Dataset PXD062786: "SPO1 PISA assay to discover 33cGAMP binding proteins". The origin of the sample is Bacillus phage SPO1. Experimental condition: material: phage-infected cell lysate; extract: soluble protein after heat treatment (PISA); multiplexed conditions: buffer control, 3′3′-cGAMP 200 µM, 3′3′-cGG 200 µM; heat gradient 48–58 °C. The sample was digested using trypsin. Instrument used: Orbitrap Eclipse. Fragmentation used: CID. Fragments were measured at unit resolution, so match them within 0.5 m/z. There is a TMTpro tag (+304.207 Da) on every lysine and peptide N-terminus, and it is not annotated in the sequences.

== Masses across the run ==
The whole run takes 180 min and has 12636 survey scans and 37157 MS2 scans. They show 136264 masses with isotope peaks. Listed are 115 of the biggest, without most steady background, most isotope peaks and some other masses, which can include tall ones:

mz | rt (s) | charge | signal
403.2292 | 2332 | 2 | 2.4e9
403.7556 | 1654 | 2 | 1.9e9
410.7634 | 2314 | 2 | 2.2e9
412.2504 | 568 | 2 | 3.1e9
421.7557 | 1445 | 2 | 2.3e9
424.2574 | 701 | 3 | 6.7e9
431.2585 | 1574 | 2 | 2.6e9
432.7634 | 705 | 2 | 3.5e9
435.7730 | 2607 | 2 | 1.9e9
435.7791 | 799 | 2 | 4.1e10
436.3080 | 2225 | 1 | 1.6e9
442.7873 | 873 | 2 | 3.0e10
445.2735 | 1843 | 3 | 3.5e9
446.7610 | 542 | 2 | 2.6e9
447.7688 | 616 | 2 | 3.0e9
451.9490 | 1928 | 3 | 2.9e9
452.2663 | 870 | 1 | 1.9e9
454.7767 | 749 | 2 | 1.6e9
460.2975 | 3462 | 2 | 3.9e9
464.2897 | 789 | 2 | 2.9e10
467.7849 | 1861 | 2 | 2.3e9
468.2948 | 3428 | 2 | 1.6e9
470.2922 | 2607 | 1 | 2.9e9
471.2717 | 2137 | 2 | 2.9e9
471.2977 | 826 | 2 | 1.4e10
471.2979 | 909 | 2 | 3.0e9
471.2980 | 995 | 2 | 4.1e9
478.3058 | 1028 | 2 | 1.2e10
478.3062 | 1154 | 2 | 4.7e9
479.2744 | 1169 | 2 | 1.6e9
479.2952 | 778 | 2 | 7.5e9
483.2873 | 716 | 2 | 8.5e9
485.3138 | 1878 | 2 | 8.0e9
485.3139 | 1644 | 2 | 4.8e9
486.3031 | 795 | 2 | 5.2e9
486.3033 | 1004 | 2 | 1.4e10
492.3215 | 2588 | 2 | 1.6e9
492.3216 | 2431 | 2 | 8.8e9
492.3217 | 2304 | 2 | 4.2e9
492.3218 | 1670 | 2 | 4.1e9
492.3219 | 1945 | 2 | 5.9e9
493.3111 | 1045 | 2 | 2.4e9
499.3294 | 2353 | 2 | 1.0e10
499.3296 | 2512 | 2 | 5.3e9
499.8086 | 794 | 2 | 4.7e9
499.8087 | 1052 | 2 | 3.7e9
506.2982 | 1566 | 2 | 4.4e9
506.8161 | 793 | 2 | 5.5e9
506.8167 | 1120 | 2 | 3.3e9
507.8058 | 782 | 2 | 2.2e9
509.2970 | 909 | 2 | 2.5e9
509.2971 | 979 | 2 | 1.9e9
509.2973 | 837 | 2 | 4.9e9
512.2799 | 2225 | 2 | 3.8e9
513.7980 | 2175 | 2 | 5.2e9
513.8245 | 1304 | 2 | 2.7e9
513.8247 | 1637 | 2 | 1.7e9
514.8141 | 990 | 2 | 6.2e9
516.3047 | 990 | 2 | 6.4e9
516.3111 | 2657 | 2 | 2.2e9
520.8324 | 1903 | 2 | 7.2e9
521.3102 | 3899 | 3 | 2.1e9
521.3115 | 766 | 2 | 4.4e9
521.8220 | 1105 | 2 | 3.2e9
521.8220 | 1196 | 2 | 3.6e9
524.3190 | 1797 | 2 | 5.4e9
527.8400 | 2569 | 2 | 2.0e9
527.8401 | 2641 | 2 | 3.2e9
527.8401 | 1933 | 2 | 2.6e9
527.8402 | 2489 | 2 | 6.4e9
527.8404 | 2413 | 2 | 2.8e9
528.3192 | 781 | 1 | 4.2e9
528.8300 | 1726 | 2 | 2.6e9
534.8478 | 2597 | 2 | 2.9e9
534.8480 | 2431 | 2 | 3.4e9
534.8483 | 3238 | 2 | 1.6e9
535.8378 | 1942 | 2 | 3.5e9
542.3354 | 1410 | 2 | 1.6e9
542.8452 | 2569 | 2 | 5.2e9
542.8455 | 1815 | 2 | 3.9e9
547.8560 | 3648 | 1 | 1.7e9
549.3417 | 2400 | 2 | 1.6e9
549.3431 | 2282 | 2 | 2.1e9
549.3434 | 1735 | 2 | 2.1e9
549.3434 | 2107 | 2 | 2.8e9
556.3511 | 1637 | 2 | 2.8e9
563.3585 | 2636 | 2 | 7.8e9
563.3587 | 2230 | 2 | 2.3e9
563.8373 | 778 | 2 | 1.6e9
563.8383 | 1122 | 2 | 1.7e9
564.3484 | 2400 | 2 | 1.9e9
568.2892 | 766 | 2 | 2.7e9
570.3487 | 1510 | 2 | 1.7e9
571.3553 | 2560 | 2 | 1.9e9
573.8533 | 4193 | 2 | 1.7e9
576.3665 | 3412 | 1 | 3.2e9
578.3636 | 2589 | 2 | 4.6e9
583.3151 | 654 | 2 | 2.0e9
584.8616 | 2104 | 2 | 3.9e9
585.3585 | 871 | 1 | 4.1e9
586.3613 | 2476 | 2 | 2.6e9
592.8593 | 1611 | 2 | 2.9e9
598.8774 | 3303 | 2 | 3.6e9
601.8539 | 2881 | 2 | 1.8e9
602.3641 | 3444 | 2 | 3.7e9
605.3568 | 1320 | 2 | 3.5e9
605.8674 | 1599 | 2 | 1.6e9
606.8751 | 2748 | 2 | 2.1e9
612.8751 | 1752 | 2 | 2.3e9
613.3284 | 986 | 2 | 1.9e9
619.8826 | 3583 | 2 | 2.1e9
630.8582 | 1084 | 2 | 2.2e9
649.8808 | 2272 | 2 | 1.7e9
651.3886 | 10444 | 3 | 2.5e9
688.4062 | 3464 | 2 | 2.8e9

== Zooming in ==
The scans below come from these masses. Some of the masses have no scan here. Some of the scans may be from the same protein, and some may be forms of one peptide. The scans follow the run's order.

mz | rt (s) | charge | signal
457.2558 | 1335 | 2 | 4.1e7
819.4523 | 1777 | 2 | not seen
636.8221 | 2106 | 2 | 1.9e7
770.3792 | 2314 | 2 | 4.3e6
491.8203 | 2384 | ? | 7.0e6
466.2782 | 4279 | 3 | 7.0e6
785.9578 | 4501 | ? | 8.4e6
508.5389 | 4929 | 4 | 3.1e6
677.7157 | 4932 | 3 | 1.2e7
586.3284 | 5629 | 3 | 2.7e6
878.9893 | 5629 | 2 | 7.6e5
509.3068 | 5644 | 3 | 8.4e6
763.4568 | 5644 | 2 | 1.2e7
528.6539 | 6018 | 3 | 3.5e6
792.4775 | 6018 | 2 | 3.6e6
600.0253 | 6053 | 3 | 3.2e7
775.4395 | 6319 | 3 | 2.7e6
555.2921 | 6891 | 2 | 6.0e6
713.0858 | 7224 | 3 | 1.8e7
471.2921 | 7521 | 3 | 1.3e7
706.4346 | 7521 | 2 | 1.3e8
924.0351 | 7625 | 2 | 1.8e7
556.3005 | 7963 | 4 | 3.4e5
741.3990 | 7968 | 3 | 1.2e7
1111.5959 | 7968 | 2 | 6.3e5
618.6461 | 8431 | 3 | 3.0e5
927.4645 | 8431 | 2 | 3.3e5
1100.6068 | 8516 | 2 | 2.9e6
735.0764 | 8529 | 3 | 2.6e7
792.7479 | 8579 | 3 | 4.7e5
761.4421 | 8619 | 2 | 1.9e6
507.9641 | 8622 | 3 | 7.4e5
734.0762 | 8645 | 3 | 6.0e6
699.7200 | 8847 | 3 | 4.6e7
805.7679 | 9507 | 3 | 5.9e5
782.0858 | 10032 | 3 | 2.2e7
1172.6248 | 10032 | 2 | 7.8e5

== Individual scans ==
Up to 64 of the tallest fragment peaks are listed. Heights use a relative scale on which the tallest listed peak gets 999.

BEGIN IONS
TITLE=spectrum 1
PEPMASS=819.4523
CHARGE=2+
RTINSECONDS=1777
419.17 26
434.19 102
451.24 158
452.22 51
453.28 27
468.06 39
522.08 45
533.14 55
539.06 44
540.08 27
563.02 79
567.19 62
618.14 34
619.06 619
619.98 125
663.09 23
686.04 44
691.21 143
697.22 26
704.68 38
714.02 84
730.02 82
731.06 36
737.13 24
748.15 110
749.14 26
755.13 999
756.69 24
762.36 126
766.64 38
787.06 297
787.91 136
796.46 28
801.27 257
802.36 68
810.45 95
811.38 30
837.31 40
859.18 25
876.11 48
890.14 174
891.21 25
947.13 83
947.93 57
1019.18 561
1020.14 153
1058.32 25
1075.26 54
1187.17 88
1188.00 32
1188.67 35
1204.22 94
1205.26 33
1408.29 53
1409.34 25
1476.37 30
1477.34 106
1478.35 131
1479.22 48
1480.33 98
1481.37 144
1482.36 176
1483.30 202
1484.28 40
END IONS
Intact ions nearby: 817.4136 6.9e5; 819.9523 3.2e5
Putative peptide: EEQAQEPAK, near certain
Fragment ions: 451.24 y1; 522.08 y2; 619.06 y3; 748.15 y4; 876.11 y5; 947.13 y6; 1075.26 y7; 1204.22 y8; 563.02 b2; 691.21 b3; 890.14 b5; 1019.18 b6; 1187.17 b8; 730.02 y4-H2O; 859.18 y5-NH3; 1058.32 y7-NH3; 663.09 a3; 434.19 b1 or y1-NH3; 810.45 prec-H2O 2+; 452.22 y1 isotope; 619.98 y3 isotope; 749.14 y4 isotope; 891.21 b5 isotope; 947.93 y6 isotope; 1020.14 b6 isotope; 1188.00 b8 isotope; 1205.26 y8 isotope

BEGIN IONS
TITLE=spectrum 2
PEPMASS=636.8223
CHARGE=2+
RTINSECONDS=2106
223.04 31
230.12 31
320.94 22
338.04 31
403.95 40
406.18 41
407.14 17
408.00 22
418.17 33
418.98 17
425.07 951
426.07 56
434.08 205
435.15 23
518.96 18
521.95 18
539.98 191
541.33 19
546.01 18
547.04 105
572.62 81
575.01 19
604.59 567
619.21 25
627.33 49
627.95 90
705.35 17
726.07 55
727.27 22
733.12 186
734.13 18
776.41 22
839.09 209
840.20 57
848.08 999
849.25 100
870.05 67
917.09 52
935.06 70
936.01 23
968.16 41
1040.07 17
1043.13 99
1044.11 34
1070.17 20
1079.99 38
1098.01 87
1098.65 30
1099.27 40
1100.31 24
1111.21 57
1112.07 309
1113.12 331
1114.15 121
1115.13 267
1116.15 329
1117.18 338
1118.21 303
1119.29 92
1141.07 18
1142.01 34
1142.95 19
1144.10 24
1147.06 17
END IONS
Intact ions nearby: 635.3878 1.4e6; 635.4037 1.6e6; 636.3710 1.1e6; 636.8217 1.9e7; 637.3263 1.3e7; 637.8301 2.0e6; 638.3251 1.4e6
Putative peptide: EIGEDSYR, near certain
Fragment ions: 338.04 y2; 425.07 y3; 539.98 y4; 726.07 y6; 839.09 y7; 434.08 b1; 547.04 b2; 733.12 b4; 848.08 b5; 935.06 b6; 320.94 y2-NH3; 408.00 y3-NH3; 917.09 b6-H2O; 406.18 a1; 426.07 y3 isotope; 435.15 b1 isotope; 734.13 b4 isotope; 840.20 y7 isotope; 849.25 b5 isotope; 936.01 b6 isotope

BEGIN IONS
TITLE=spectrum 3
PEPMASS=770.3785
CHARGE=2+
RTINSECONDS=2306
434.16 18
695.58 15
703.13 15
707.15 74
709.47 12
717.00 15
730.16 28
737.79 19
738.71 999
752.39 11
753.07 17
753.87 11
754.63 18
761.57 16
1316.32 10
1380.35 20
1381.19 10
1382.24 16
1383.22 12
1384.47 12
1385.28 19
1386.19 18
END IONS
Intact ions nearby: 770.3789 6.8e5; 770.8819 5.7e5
Putative peptide: EQM(+15.99)EWVQNR, very likely
Fragment ions: no ion series assigned

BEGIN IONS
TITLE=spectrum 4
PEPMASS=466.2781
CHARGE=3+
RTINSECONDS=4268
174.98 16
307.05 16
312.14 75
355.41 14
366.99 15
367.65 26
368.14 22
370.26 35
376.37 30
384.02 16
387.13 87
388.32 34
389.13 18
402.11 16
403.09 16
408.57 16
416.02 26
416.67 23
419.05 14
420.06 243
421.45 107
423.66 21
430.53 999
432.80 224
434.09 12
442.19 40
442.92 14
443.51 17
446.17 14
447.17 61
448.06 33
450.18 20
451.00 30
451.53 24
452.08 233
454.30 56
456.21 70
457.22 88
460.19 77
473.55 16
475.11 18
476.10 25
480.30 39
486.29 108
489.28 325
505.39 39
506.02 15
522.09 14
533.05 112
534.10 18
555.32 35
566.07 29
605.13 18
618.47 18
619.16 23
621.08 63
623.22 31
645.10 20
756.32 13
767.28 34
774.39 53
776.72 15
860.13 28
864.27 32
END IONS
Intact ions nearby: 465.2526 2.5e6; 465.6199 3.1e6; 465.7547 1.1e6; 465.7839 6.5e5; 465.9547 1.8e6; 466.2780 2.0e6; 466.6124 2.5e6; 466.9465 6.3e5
Putative peptide: DIPGSHVVIR, near certain
Fragment ions: 387.13 y3; 486.29 y4; 623.22 y5; 312.14 y5 2+; 767.28 y7; 864.27 y8; 432.80 y8 2+; 489.28 y9 2+; 420.06 b1; 533.05 b2; 774.39 b5; 456.21 b6 2+; 555.32 b8 2+; 534.10 b2 isotope

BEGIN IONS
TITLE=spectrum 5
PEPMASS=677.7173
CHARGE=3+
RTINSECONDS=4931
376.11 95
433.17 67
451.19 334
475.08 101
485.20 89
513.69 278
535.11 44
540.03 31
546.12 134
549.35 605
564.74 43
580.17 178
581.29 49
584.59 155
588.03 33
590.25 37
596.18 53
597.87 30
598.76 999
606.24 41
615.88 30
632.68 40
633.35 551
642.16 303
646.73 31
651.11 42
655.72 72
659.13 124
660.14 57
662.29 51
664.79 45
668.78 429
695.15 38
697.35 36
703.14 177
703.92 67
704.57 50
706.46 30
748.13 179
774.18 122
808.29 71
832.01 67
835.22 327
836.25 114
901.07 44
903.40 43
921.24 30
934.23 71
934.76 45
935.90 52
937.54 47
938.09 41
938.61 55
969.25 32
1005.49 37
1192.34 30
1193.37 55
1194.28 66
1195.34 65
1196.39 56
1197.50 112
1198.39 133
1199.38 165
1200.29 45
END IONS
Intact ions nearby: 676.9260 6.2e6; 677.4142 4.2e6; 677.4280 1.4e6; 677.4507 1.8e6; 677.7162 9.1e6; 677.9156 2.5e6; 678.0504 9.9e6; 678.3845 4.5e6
Putative peptide: AVLDEHGAVSAPEK, near certain
Fragment ions: 451.19 y1; 580.17 y2; 748.13 y4; 835.22 y5; 934.23 y6; 1005.49 y7; 1199.38 y9; 664.79 y10 2+; 376.11 b1; 475.08 b2; 588.03 b3; 703.14 b4; 969.25 b6; 485.20 b6 2+; 513.69 b7 2+; 549.35 b8 2+; 598.76 b9 2+; 642.16 b10 2+; 659.13 y3-H2O; 633.35 b10-H2O 2+; 668.78 b11-H2O 2+; 581.29 y2 isotope; 836.25 y5 isotope; 1200.29 y9 isotope

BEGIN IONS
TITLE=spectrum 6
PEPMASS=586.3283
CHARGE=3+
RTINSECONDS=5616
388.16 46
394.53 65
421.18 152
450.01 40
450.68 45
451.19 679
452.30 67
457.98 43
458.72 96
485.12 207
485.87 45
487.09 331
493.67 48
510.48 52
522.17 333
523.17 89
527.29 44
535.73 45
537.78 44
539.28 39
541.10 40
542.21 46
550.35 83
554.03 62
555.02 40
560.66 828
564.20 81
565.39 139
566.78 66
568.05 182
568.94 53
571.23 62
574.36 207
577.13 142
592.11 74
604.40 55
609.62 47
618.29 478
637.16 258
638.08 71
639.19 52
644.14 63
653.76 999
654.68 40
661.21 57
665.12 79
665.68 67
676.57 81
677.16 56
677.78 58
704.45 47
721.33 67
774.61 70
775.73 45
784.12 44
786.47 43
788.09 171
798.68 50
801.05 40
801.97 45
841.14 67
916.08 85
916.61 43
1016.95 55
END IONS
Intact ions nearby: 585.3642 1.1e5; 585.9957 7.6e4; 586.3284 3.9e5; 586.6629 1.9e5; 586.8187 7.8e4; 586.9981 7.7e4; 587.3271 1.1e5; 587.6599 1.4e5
Putative peptide: EASPVQGFDAK, near certain
Fragment ions: 451.19 y1; 522.17 y2; 637.16 y3; 421.18 y5 2+; 485.12 y6 2+; 592.11 b3; 458.72 b6 2+; 560.66 b8 2+; 618.29 b9 2+; 653.76 b10 2+; 574.36 y8-H2O 2+; 564.20 a3; 487.09 b7 2+ or b2-H2O; 452.30 y1 isotope; 523.17 y2 isotope; 638.08 y3 isotope

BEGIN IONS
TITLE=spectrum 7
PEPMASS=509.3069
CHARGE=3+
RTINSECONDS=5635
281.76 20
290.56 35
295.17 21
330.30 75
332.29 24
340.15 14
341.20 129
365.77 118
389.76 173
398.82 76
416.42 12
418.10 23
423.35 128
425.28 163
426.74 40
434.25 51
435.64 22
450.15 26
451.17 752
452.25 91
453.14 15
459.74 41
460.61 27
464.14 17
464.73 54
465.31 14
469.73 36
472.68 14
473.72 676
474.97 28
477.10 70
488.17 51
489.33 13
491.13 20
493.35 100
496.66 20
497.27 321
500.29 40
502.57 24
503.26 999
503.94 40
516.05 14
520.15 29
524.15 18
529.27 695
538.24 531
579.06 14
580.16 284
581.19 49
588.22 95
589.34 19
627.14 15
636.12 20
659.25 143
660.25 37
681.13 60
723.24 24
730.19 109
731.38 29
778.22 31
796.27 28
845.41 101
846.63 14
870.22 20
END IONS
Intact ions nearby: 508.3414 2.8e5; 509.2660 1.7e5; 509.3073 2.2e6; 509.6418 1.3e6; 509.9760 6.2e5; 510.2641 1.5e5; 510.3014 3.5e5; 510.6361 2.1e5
Putative peptide: IGIAADTEK, near certain
Fragment ions: 451.17 y1; 580.16 y2; 290.56 y2 2+; 341.20 y3 2+; 796.27 y4; 469.73 y6 2+; 418.10 b1; 588.22 b3; 659.25 b4; 730.19 b5; 365.77 b5 2+; 845.41 b6; 423.35 b6 2+; 473.72 b7 2+; 538.24 b8 2+; 778.22 y4-H2O; 389.76 y4-H2O 2+; 425.28 y5-H2O 2+; 529.27 b8-H2O 2+; 503.26 prec-H2O 3+; 452.25 y1 isotope; 581.19 y2 isotope; 589.34 b3 isotope; 660.25 b4 isotope; 731.38 b5 isotope

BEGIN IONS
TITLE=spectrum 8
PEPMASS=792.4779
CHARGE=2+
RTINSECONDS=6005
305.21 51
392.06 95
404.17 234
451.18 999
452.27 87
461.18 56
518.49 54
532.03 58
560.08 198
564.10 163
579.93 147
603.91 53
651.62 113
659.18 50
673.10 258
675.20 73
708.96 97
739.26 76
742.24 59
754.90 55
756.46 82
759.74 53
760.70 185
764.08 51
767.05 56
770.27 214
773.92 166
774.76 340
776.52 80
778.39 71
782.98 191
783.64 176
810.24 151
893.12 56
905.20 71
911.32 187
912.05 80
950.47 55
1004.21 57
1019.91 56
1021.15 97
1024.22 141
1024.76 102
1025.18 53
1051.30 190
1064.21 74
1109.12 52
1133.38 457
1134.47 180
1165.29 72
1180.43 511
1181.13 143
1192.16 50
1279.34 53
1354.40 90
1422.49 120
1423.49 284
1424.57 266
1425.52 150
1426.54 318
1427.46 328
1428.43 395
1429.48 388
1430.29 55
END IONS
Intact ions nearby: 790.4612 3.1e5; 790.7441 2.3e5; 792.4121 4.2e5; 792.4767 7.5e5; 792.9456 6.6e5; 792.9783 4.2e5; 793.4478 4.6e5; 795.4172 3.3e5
Putative peptide: VGVLTTEEK, near certain
Fragment ions: 451.18 y1; 579.93 y2; 708.96 y3; 810.24 y4; 911.32 y5; 1024.22 y6; 1180.43 y8; 404.17 b1; 461.18 b2; 560.08 b3; 673.10 b4; 1004.21 b7; 1133.38 b8; 756.46 b5-H2O; 532.03 a3; 452.27 y1 isotope; 1134.47 b8 isotope

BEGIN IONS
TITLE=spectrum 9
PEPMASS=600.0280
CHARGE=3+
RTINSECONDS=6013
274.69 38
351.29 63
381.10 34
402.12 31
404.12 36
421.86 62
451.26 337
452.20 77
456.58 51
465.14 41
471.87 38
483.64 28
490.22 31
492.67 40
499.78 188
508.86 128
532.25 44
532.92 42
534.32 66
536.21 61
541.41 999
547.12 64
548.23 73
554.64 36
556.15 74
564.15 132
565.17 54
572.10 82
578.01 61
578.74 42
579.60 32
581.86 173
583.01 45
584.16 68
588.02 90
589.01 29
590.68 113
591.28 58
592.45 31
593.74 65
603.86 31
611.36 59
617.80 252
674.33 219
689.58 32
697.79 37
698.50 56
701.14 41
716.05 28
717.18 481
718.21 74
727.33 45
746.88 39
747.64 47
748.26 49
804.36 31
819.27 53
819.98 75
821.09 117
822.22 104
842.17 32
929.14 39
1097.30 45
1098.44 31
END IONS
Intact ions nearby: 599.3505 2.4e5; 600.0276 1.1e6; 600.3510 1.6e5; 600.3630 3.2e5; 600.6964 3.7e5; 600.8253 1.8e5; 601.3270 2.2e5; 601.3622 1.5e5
Putative peptide: VAIEPPADHIK, near certain
Fragment ions: 451.26 y1; 564.15 y2; 701.14 y3; 492.67 y6 2+; 541.41 y7 2+; 697.79 y10 2+; 404.12 b1; 588.02 b3; 717.18 b4; 1097.30 b8; 617.80 b9 2+; 674.33 b10 2+; 452.20 y1 isotope; 565.17 y2 isotope; 589.01 b3 isotope; 718.21 b4 isotope; 1098.44 b8 isotope

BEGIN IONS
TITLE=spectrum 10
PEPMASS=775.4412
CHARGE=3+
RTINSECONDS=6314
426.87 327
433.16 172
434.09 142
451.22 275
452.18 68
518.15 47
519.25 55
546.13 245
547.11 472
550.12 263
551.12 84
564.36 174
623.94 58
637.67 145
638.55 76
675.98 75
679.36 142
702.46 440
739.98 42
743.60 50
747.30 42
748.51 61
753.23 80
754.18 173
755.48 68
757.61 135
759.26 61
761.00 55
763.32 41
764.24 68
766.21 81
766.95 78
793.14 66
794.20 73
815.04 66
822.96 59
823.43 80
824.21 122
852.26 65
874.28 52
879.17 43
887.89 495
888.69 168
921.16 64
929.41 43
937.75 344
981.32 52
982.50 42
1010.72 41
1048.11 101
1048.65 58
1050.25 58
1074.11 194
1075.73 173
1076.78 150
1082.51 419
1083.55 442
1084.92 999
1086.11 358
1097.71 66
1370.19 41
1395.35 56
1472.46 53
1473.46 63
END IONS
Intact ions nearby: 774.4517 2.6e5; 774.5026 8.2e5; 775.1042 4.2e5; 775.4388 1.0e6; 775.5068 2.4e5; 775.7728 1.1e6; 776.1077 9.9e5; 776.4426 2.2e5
Putative peptide: KDQFFEQNEVK, near certain
Fragment ions: 451.22 y1; 550.12 y2; 679.36 y3; 426.87 b2 2+; 564.36 b4 2+; 637.67 b5 2+; 702.46 b6 2+; 766.21 b7 2+; 823.43 b8 2+; 887.89 b9 2+; 937.75 b10 2+; 433.16 y1-H2O; 757.61 b7-H2O 2+; 452.18 y1 isotope; 551.12 y2 isotope

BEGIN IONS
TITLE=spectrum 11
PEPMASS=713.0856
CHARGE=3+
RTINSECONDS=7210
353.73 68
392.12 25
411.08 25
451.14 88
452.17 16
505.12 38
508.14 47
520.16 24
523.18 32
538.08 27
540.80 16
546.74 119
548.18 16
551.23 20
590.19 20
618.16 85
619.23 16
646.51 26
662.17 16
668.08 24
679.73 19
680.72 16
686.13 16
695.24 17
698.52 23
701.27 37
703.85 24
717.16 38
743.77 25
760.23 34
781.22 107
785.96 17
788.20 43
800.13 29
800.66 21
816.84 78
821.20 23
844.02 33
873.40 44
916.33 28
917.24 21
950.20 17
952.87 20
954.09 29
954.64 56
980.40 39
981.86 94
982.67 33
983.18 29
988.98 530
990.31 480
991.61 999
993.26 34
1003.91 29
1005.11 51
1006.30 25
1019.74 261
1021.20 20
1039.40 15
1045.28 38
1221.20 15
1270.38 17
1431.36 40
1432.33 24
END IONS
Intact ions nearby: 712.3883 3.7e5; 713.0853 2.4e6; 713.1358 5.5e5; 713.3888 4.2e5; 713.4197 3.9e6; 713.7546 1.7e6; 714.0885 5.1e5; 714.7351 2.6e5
Putative peptide: SILVAQEAAEDVKR, near certain
Fragment ions: 821.20 y4; 411.08 y4 2+; 546.74 y7 2+; 816.84 y12 2+; 873.40 y13 2+; 392.12 b1; 505.12 b2; 618.16 b3; 717.16 b4; 788.20 b5; 916.33 b6; 1045.28 b7; 523.18 b7 2+; 1431.36 b11; 981.86 b13 2+; 619.23 b3 isotope; 917.24 b6 isotope; 1432.33 b11 isotope

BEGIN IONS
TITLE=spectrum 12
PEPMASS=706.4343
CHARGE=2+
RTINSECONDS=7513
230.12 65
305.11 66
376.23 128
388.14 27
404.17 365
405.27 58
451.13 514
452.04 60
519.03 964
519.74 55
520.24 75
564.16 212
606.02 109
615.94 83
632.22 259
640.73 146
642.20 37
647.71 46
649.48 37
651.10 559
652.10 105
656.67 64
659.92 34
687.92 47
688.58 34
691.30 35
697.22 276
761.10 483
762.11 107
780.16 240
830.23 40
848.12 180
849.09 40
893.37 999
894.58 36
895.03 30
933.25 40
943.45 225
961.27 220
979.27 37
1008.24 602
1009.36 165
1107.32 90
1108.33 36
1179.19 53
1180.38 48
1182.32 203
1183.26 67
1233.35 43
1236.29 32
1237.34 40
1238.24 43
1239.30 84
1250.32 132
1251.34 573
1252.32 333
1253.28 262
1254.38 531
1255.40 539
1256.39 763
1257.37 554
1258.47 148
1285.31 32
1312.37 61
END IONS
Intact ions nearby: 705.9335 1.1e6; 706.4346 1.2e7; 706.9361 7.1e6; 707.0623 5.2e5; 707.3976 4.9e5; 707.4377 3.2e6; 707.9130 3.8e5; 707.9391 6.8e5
Putative peptide: VDLESLK, near certain
Fragment ions: 451.13 y1; 564.16 y2; 651.10 y3; 780.16 y4; 893.37 y5; 1008.24 y6; 404.17 b1; 519.03 b2; 632.22 b3; 761.10 b4; 848.12 b5; 961.27 b6; 830.23 b5-H2O; 943.45 b6-H2O; 376.23 a1; 933.25 a6; 697.22 prec-H2O 2+; 405.27 b1 isotope; 452.04 y1 isotope; 652.10 y3 isotope; 762.11 b4 isotope; 849.09 b5 isotope; 1009.36 y6 isotope

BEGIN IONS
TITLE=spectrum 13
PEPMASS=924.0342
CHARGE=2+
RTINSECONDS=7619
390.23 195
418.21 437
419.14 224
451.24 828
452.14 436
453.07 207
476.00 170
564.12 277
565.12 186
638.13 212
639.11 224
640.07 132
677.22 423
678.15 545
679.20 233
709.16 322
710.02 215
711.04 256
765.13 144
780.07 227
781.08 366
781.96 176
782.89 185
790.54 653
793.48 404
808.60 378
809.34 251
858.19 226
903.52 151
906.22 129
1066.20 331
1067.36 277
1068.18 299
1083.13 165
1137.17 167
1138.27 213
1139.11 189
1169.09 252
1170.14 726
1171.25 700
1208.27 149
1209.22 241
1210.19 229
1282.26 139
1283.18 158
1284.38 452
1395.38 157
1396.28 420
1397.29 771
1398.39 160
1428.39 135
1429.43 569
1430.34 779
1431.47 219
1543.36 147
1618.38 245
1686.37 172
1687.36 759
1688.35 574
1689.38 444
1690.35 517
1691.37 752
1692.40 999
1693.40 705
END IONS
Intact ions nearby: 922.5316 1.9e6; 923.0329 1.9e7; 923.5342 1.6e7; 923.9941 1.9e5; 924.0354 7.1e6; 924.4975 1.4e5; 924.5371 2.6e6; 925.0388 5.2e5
Putative peptide: unknown

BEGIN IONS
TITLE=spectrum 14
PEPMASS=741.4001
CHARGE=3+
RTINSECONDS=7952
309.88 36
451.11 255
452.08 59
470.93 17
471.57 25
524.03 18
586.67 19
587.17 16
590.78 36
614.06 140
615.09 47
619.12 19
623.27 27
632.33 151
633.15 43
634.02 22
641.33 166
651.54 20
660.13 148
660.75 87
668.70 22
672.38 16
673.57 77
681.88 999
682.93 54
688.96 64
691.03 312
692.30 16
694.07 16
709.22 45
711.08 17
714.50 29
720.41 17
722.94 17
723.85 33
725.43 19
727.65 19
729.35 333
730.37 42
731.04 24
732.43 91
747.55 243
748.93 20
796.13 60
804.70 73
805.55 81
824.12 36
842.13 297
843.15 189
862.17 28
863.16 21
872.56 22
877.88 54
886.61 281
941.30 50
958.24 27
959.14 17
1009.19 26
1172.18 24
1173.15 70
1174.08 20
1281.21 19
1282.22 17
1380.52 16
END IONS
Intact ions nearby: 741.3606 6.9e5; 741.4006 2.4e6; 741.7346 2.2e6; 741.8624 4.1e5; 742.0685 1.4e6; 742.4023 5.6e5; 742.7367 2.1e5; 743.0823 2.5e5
Putative peptide: ESLDIM(+15.99)NGTVIDYK, near certain
Fragment ions: 451.11 y1; 614.06 y2; 729.35 y3; 842.13 y4; 941.30 y5; 862.17 b5; 1009.19 b6; 590.78 b8 2+; 641.33 b9 2+; 1380.52 b10; 691.03 b10 2+; 747.55 b11 2+; 804.70 b12 2+; 886.61 b13 2+; 632.33 b9-H2O 2+; 681.88 b10-H2O 2+; 452.08 y1 isotope; 615.09 y2 isotope; 730.37 y3 isotope; 843.15 y4 isotope

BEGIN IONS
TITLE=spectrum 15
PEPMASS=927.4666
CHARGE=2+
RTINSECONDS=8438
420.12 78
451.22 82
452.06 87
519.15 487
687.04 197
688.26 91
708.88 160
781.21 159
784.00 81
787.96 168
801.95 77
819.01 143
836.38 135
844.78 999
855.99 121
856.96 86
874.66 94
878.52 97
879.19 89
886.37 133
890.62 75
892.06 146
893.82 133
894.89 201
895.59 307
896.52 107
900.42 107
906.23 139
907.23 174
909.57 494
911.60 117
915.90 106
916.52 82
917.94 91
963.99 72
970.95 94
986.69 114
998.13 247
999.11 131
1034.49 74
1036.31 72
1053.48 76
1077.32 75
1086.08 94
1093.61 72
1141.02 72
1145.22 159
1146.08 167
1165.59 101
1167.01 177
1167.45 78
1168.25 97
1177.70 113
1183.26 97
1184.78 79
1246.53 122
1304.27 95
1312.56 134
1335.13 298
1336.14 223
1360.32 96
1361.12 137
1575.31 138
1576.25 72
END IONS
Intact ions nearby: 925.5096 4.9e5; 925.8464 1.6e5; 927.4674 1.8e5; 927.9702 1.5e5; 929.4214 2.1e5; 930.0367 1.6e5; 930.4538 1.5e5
Putative peptide: DVPAPDVFTNSQIM(+15.99), near certain
Fragment ions: 708.88 y6; 855.99 y7; 1335.13 y12; 420.12 b1; 519.15 b2; 687.04 b4; 784.00 b5; 998.13 b7; 1145.22 b8; 1360.32 b10; 1575.31 b12; 856.96 y7 isotope; 999.11 b7 isotope; 1336.14 y12 isotope; 1576.25 b12 isotope

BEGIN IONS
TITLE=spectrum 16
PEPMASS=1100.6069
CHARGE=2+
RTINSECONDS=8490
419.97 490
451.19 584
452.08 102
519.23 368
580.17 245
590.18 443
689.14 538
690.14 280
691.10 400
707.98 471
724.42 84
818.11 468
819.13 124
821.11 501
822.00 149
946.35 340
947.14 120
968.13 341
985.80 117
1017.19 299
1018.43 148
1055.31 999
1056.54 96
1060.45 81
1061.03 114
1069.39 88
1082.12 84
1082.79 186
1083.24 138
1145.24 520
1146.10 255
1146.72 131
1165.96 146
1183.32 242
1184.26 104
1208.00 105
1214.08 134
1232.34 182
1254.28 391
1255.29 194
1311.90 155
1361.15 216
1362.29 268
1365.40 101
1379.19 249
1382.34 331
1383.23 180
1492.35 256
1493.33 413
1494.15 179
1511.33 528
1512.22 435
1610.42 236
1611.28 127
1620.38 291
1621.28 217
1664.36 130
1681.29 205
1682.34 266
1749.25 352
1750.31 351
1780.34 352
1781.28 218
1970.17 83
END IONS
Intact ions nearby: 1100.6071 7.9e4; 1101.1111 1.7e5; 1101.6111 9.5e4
Putative peptide: DVAVEQAQSFIQEK, near certain
Fragment ions: 451.19 y1; 580.17 y2; 707.98 y3; 821.11 y4; 968.13 y5; 1055.31 y6; 1183.32 y7; 1254.28 y8; 1382.34 y9; 1511.33 y10; 1610.42 y11; 419.97 b1; 519.23 b2; 590.18 b3; 689.14 b4; 818.11 b5; 946.35 b6; 1017.19 b7; 1145.24 b8; 1232.34 b9; 1492.35 b11; 1620.38 b12; 1365.40 y9-NH3; 1362.29 b10-NH3; 452.08 y1 isotope; 690.14 b4 isotope; 819.13 b5 isotope; 822.00 y4 isotope; 1146.10 b8 isotope; 1184.26 y7 isotope; 1255.29 y8 isotope; 1383.23 y9 isotope; 1512.22 y10 isotope; 1611.28 y11 isotope; 1621.28 b12 isotope

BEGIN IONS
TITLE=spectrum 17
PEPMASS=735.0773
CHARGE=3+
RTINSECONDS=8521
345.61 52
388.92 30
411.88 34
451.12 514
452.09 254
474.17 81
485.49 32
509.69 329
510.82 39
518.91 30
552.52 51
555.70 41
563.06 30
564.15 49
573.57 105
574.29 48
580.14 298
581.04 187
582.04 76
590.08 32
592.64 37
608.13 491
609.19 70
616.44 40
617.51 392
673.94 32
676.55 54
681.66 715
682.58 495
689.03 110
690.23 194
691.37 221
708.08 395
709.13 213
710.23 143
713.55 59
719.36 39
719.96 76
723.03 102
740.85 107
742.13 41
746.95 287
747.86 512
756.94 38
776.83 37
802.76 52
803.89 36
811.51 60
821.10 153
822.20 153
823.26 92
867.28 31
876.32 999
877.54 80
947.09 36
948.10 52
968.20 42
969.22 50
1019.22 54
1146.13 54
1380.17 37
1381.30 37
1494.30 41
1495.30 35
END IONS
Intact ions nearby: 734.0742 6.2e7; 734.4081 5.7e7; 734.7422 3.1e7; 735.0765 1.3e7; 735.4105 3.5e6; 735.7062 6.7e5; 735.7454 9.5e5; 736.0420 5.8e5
Putative peptide: DVAVEQ(+0.98)AQSFIQEK isolated at M+2, long shot / DVAVEQAQSFIQEK isolated at M+3, long shot / DVAVEQAQSFIQ(+0.98)EK isolated at M+2, long shot
A deamidated peptide is hard to tell from a heavier isotope of the unmodified one.
Fragment ions, assuming the first: 451.12 y1; 580.14 y2; 708.08 y3; 821.10 y4; 968.20 y5; 756.94 y10 2+; 518.91 b2; 590.08 b3; 689.03 b4; 947.09 b6; 474.17 b6 2+; 509.69 b7 2+; 1146.13 b8; 573.57 b8 2+; 617.51 b9 2+; 746.95 b11 2+; 876.32 b13 2+; 563.06 y2-NH3; 690.23 y3-H2O; 608.13 b9-H2O 2+; 681.66 b10-H2O 2+; 709.13 y3 isotope

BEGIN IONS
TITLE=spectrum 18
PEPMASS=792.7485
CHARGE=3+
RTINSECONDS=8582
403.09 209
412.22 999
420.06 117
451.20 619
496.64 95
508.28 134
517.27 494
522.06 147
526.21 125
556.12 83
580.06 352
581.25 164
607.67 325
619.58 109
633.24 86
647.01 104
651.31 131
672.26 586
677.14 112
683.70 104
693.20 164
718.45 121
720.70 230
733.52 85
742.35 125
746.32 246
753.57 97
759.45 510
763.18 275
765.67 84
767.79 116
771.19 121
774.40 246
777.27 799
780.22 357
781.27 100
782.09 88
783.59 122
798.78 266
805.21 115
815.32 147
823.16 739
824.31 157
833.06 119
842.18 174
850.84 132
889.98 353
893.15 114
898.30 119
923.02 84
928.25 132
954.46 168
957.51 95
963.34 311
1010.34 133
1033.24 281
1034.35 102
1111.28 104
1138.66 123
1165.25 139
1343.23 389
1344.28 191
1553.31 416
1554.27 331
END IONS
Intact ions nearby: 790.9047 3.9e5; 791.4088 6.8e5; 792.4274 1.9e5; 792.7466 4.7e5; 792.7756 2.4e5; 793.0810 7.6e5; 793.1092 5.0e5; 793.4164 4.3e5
Putative peptide: DVEFQQYEPIPGW(+31.99)K, long shot
Fragment ions: 451.20 y1; 823.16 y4; 412.22 y4 2+; 1033.24 y6; 517.27 y6 2+; 420.06 b1; 923.02 b5; 607.67 b7 2+; 1343.23 b8; 672.26 b8 2+; 720.70 b9 2+; 1553.31 b10; 777.27 b10 2+; 963.34 b13 2+; 805.21 y4-H2O; 954.46 b13-H2O 2+; 824.31 y4 isotope; 1034.35 y6 isotope; 1344.28 b8 isotope; 1554.27 b10 isotope

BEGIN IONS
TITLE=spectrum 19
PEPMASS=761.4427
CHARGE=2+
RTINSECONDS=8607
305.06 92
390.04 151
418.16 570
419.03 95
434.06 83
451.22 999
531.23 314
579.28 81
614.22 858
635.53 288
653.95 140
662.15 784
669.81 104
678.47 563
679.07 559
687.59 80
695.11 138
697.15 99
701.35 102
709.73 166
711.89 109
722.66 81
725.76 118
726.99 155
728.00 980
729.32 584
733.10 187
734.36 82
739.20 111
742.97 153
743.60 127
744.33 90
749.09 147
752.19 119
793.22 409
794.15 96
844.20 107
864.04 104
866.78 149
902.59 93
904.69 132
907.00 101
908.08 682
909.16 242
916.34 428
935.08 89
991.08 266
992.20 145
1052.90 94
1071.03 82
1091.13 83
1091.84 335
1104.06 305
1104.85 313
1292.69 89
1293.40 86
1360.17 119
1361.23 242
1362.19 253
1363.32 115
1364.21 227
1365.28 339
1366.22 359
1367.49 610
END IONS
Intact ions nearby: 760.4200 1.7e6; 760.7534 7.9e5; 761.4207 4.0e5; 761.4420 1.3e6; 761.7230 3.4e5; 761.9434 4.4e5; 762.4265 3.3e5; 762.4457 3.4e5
Putative peptide: IIFDDYK, near certain
Fragment ions: 451.22 y1; 614.22 y2; 729.32 y3; 844.20 y4; 418.16 b1; 531.23 b2; 678.47 b3; 793.22 b4; 390.04 a1; 752.19 prec-H2O 2+; 419.03 b1 isotope; 794.15 b4 isotope

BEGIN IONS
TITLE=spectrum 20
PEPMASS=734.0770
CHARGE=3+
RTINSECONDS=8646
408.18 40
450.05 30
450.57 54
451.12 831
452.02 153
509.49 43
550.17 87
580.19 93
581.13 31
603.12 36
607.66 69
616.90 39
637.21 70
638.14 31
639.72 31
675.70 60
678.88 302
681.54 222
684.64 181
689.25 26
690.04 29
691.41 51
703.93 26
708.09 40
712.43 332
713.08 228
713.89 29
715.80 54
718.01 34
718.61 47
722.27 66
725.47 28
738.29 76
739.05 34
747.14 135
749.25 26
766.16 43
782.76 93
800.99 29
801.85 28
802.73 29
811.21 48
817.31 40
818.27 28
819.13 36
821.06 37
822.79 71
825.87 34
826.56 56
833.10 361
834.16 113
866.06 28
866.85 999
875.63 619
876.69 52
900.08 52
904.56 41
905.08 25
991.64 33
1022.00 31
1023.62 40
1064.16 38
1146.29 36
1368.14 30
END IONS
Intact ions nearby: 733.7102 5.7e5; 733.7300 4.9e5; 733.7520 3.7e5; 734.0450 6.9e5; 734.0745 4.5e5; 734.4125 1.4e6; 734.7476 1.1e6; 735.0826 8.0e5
Putative peptide: DVAVEQAQSFIQEK, very likely
Fragment ions: 451.12 y1; 580.19 y2; 616.90 b9 2+; 747.14 b11 2+; 875.63 b13 2+; 681.54 b10-H2O 2+; 866.85 b13-H2O 2+; 452.02 y1 isotope; 581.13 y2 isotope

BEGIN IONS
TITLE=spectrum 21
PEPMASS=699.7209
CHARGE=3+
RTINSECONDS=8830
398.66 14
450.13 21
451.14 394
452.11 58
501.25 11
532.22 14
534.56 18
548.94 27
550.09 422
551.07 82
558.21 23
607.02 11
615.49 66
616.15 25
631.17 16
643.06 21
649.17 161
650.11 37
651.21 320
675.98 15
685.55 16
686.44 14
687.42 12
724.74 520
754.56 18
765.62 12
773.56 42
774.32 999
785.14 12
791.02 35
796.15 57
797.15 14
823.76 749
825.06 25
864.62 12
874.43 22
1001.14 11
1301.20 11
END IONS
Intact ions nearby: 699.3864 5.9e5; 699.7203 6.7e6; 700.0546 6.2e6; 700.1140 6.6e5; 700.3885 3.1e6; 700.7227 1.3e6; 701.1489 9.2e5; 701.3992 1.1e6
Putative peptide: DQENPLNDAFVVK, near certain
Fragment ions: 451.14 y1; 550.09 y2; 649.17 y3; 796.15 y4; 791.02 b4; 558.21 b7 2+; 615.49 b8 2+; 651.21 b9 2+; 724.74 b10 2+; 774.32 b11 2+; 823.76 b12 2+; 452.11 y1 isotope; 551.07 y2 isotope; 650.11 y3 isotope; 797.15 y4 isotope

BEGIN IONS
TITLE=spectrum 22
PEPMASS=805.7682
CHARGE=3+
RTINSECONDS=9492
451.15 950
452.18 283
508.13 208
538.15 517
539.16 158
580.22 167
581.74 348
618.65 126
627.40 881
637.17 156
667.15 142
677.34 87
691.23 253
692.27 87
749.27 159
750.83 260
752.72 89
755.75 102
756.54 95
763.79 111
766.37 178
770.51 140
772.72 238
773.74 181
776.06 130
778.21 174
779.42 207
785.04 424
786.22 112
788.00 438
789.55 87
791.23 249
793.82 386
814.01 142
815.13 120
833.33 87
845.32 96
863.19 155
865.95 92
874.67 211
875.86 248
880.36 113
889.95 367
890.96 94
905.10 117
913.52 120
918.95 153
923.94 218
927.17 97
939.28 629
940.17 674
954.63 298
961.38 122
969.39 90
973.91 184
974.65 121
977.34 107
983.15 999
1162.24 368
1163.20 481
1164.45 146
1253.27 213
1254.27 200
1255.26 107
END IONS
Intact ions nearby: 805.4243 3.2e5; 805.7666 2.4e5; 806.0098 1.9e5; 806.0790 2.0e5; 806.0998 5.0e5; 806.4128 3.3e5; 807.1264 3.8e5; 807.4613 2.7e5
Putative peptide: GETVSLGDVPDQVFSEK, near certain
Fragment ions: 451.15 y1; 580.22 y2; 667.15 y3; 1253.27 y8; 627.40 y8 2+; 691.23 b4; 778.21 b5; 1162.24 b9; 581.74 b9 2+; 874.67 b14 2+; 983.15 b16 2+; 452.18 y1 isotope; 692.27 b4 isotope; 1254.27 y8 isotope

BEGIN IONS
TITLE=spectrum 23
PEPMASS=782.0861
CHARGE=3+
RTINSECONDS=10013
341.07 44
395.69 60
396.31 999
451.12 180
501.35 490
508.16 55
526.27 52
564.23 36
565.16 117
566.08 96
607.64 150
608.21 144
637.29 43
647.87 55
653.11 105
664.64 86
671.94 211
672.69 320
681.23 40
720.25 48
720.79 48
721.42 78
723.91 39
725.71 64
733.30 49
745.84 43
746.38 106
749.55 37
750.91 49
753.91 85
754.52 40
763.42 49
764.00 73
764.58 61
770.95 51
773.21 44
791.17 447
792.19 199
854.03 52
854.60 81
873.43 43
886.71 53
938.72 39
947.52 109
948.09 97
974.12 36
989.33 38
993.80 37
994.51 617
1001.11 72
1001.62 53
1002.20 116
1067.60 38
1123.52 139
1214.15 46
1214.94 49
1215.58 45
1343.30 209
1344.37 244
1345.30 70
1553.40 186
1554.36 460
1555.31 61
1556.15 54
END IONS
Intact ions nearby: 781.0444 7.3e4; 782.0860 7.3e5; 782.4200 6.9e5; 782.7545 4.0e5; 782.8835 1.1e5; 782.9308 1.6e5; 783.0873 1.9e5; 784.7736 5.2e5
Putative peptide: DVEFQQYEPIPGWK, very likely
Fragment ions: 451.12 y1; 637.29 y2; 791.17 y4; 396.31 y4 2+; 501.35 y6 2+; 1214.15 b7; 607.64 b7 2+; 1343.30 b8; 672.69 b8 2+; 720.79 b9 2+; 1553.40 b10; 854.60 b12 2+; 947.52 b13 2+; 773.21 y4-H2O; 792.19 y4 isotope

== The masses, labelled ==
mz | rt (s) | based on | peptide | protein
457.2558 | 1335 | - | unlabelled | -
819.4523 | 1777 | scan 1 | EEQAQEPAK | -
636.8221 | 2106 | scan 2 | EIGEDSYR | Gp34.46 (B6V300)
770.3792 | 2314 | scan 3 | EQM(+15.99)EWVQNR | -
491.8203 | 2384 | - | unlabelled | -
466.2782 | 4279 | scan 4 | DIPGSHVVIR | -
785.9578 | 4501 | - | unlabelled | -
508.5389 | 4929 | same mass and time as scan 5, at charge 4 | AVLDEHGAVSAPEK | -
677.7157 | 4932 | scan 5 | AVLDEHGAVSAPEK | -
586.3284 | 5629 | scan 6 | EASPVQGFDAK | -
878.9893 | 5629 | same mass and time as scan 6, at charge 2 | EASPVQGFDAK | -
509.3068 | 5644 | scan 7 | IGIAADTEK | -
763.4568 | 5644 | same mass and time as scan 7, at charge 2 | IGIAADTEK | -
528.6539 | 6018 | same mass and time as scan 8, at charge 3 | VGVLTTEEK | -
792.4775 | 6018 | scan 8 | VGVLTTEEK | -
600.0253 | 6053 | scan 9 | VAIEPPADHIK | -
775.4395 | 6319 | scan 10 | KDQFFEQNEVK | -
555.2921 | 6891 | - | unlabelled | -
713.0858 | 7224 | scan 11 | SILVAQEAAEDVKR | -
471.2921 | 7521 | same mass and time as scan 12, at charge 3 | VDLESLK | Gp34.46 (B6V300)
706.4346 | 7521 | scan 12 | VDLESLK | Gp34.46 (B6V300)
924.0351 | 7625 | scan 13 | unlabelled | -
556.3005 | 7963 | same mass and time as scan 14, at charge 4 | ESLDIM(+15.99)NGTVIDYK | -
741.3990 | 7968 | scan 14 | ESLDIM(+15.99)NGTVIDYK | -
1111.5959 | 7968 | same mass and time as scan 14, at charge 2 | ESLDIM(+15.99)NGTVIDYK | -
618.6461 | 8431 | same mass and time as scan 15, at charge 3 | DVPAPDVFTNSQIM(+15.99) | -
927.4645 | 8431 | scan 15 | DVPAPDVFTNSQIM(+15.99) | -
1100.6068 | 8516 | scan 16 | DVAVEQAQSFIQEK | Gp34.46 (B6V300)
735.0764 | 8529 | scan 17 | DVAVEQ(+0.98)AQSFIQEK isolated at M+2 (uncertain) | Gp34.46 (B6V300)
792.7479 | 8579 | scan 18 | DVEFQQYEPIPGW(+31.99)K (only a guess) | -
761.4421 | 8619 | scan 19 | IIFDDYK | -
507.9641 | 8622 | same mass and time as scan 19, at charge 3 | IIFDDYK | -
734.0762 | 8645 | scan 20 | DVAVEQAQSFIQEK | Gp34.46 (B6V300)
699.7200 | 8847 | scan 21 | DQENPLNDAFVVK | -
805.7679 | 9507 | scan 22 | GETVSLGDVPDQVFSEK | -
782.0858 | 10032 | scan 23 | DVEFQQYEPIPGWK | -
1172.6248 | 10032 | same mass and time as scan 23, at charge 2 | DVEFQQYEPIPGWK | -

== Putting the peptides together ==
- Scans 2, 12, 16, 17 and 20: 3 peptides of Gp34.46 (34.46, B6V300). These scans cover residues 27-47 and 55-62 of its 108 residues.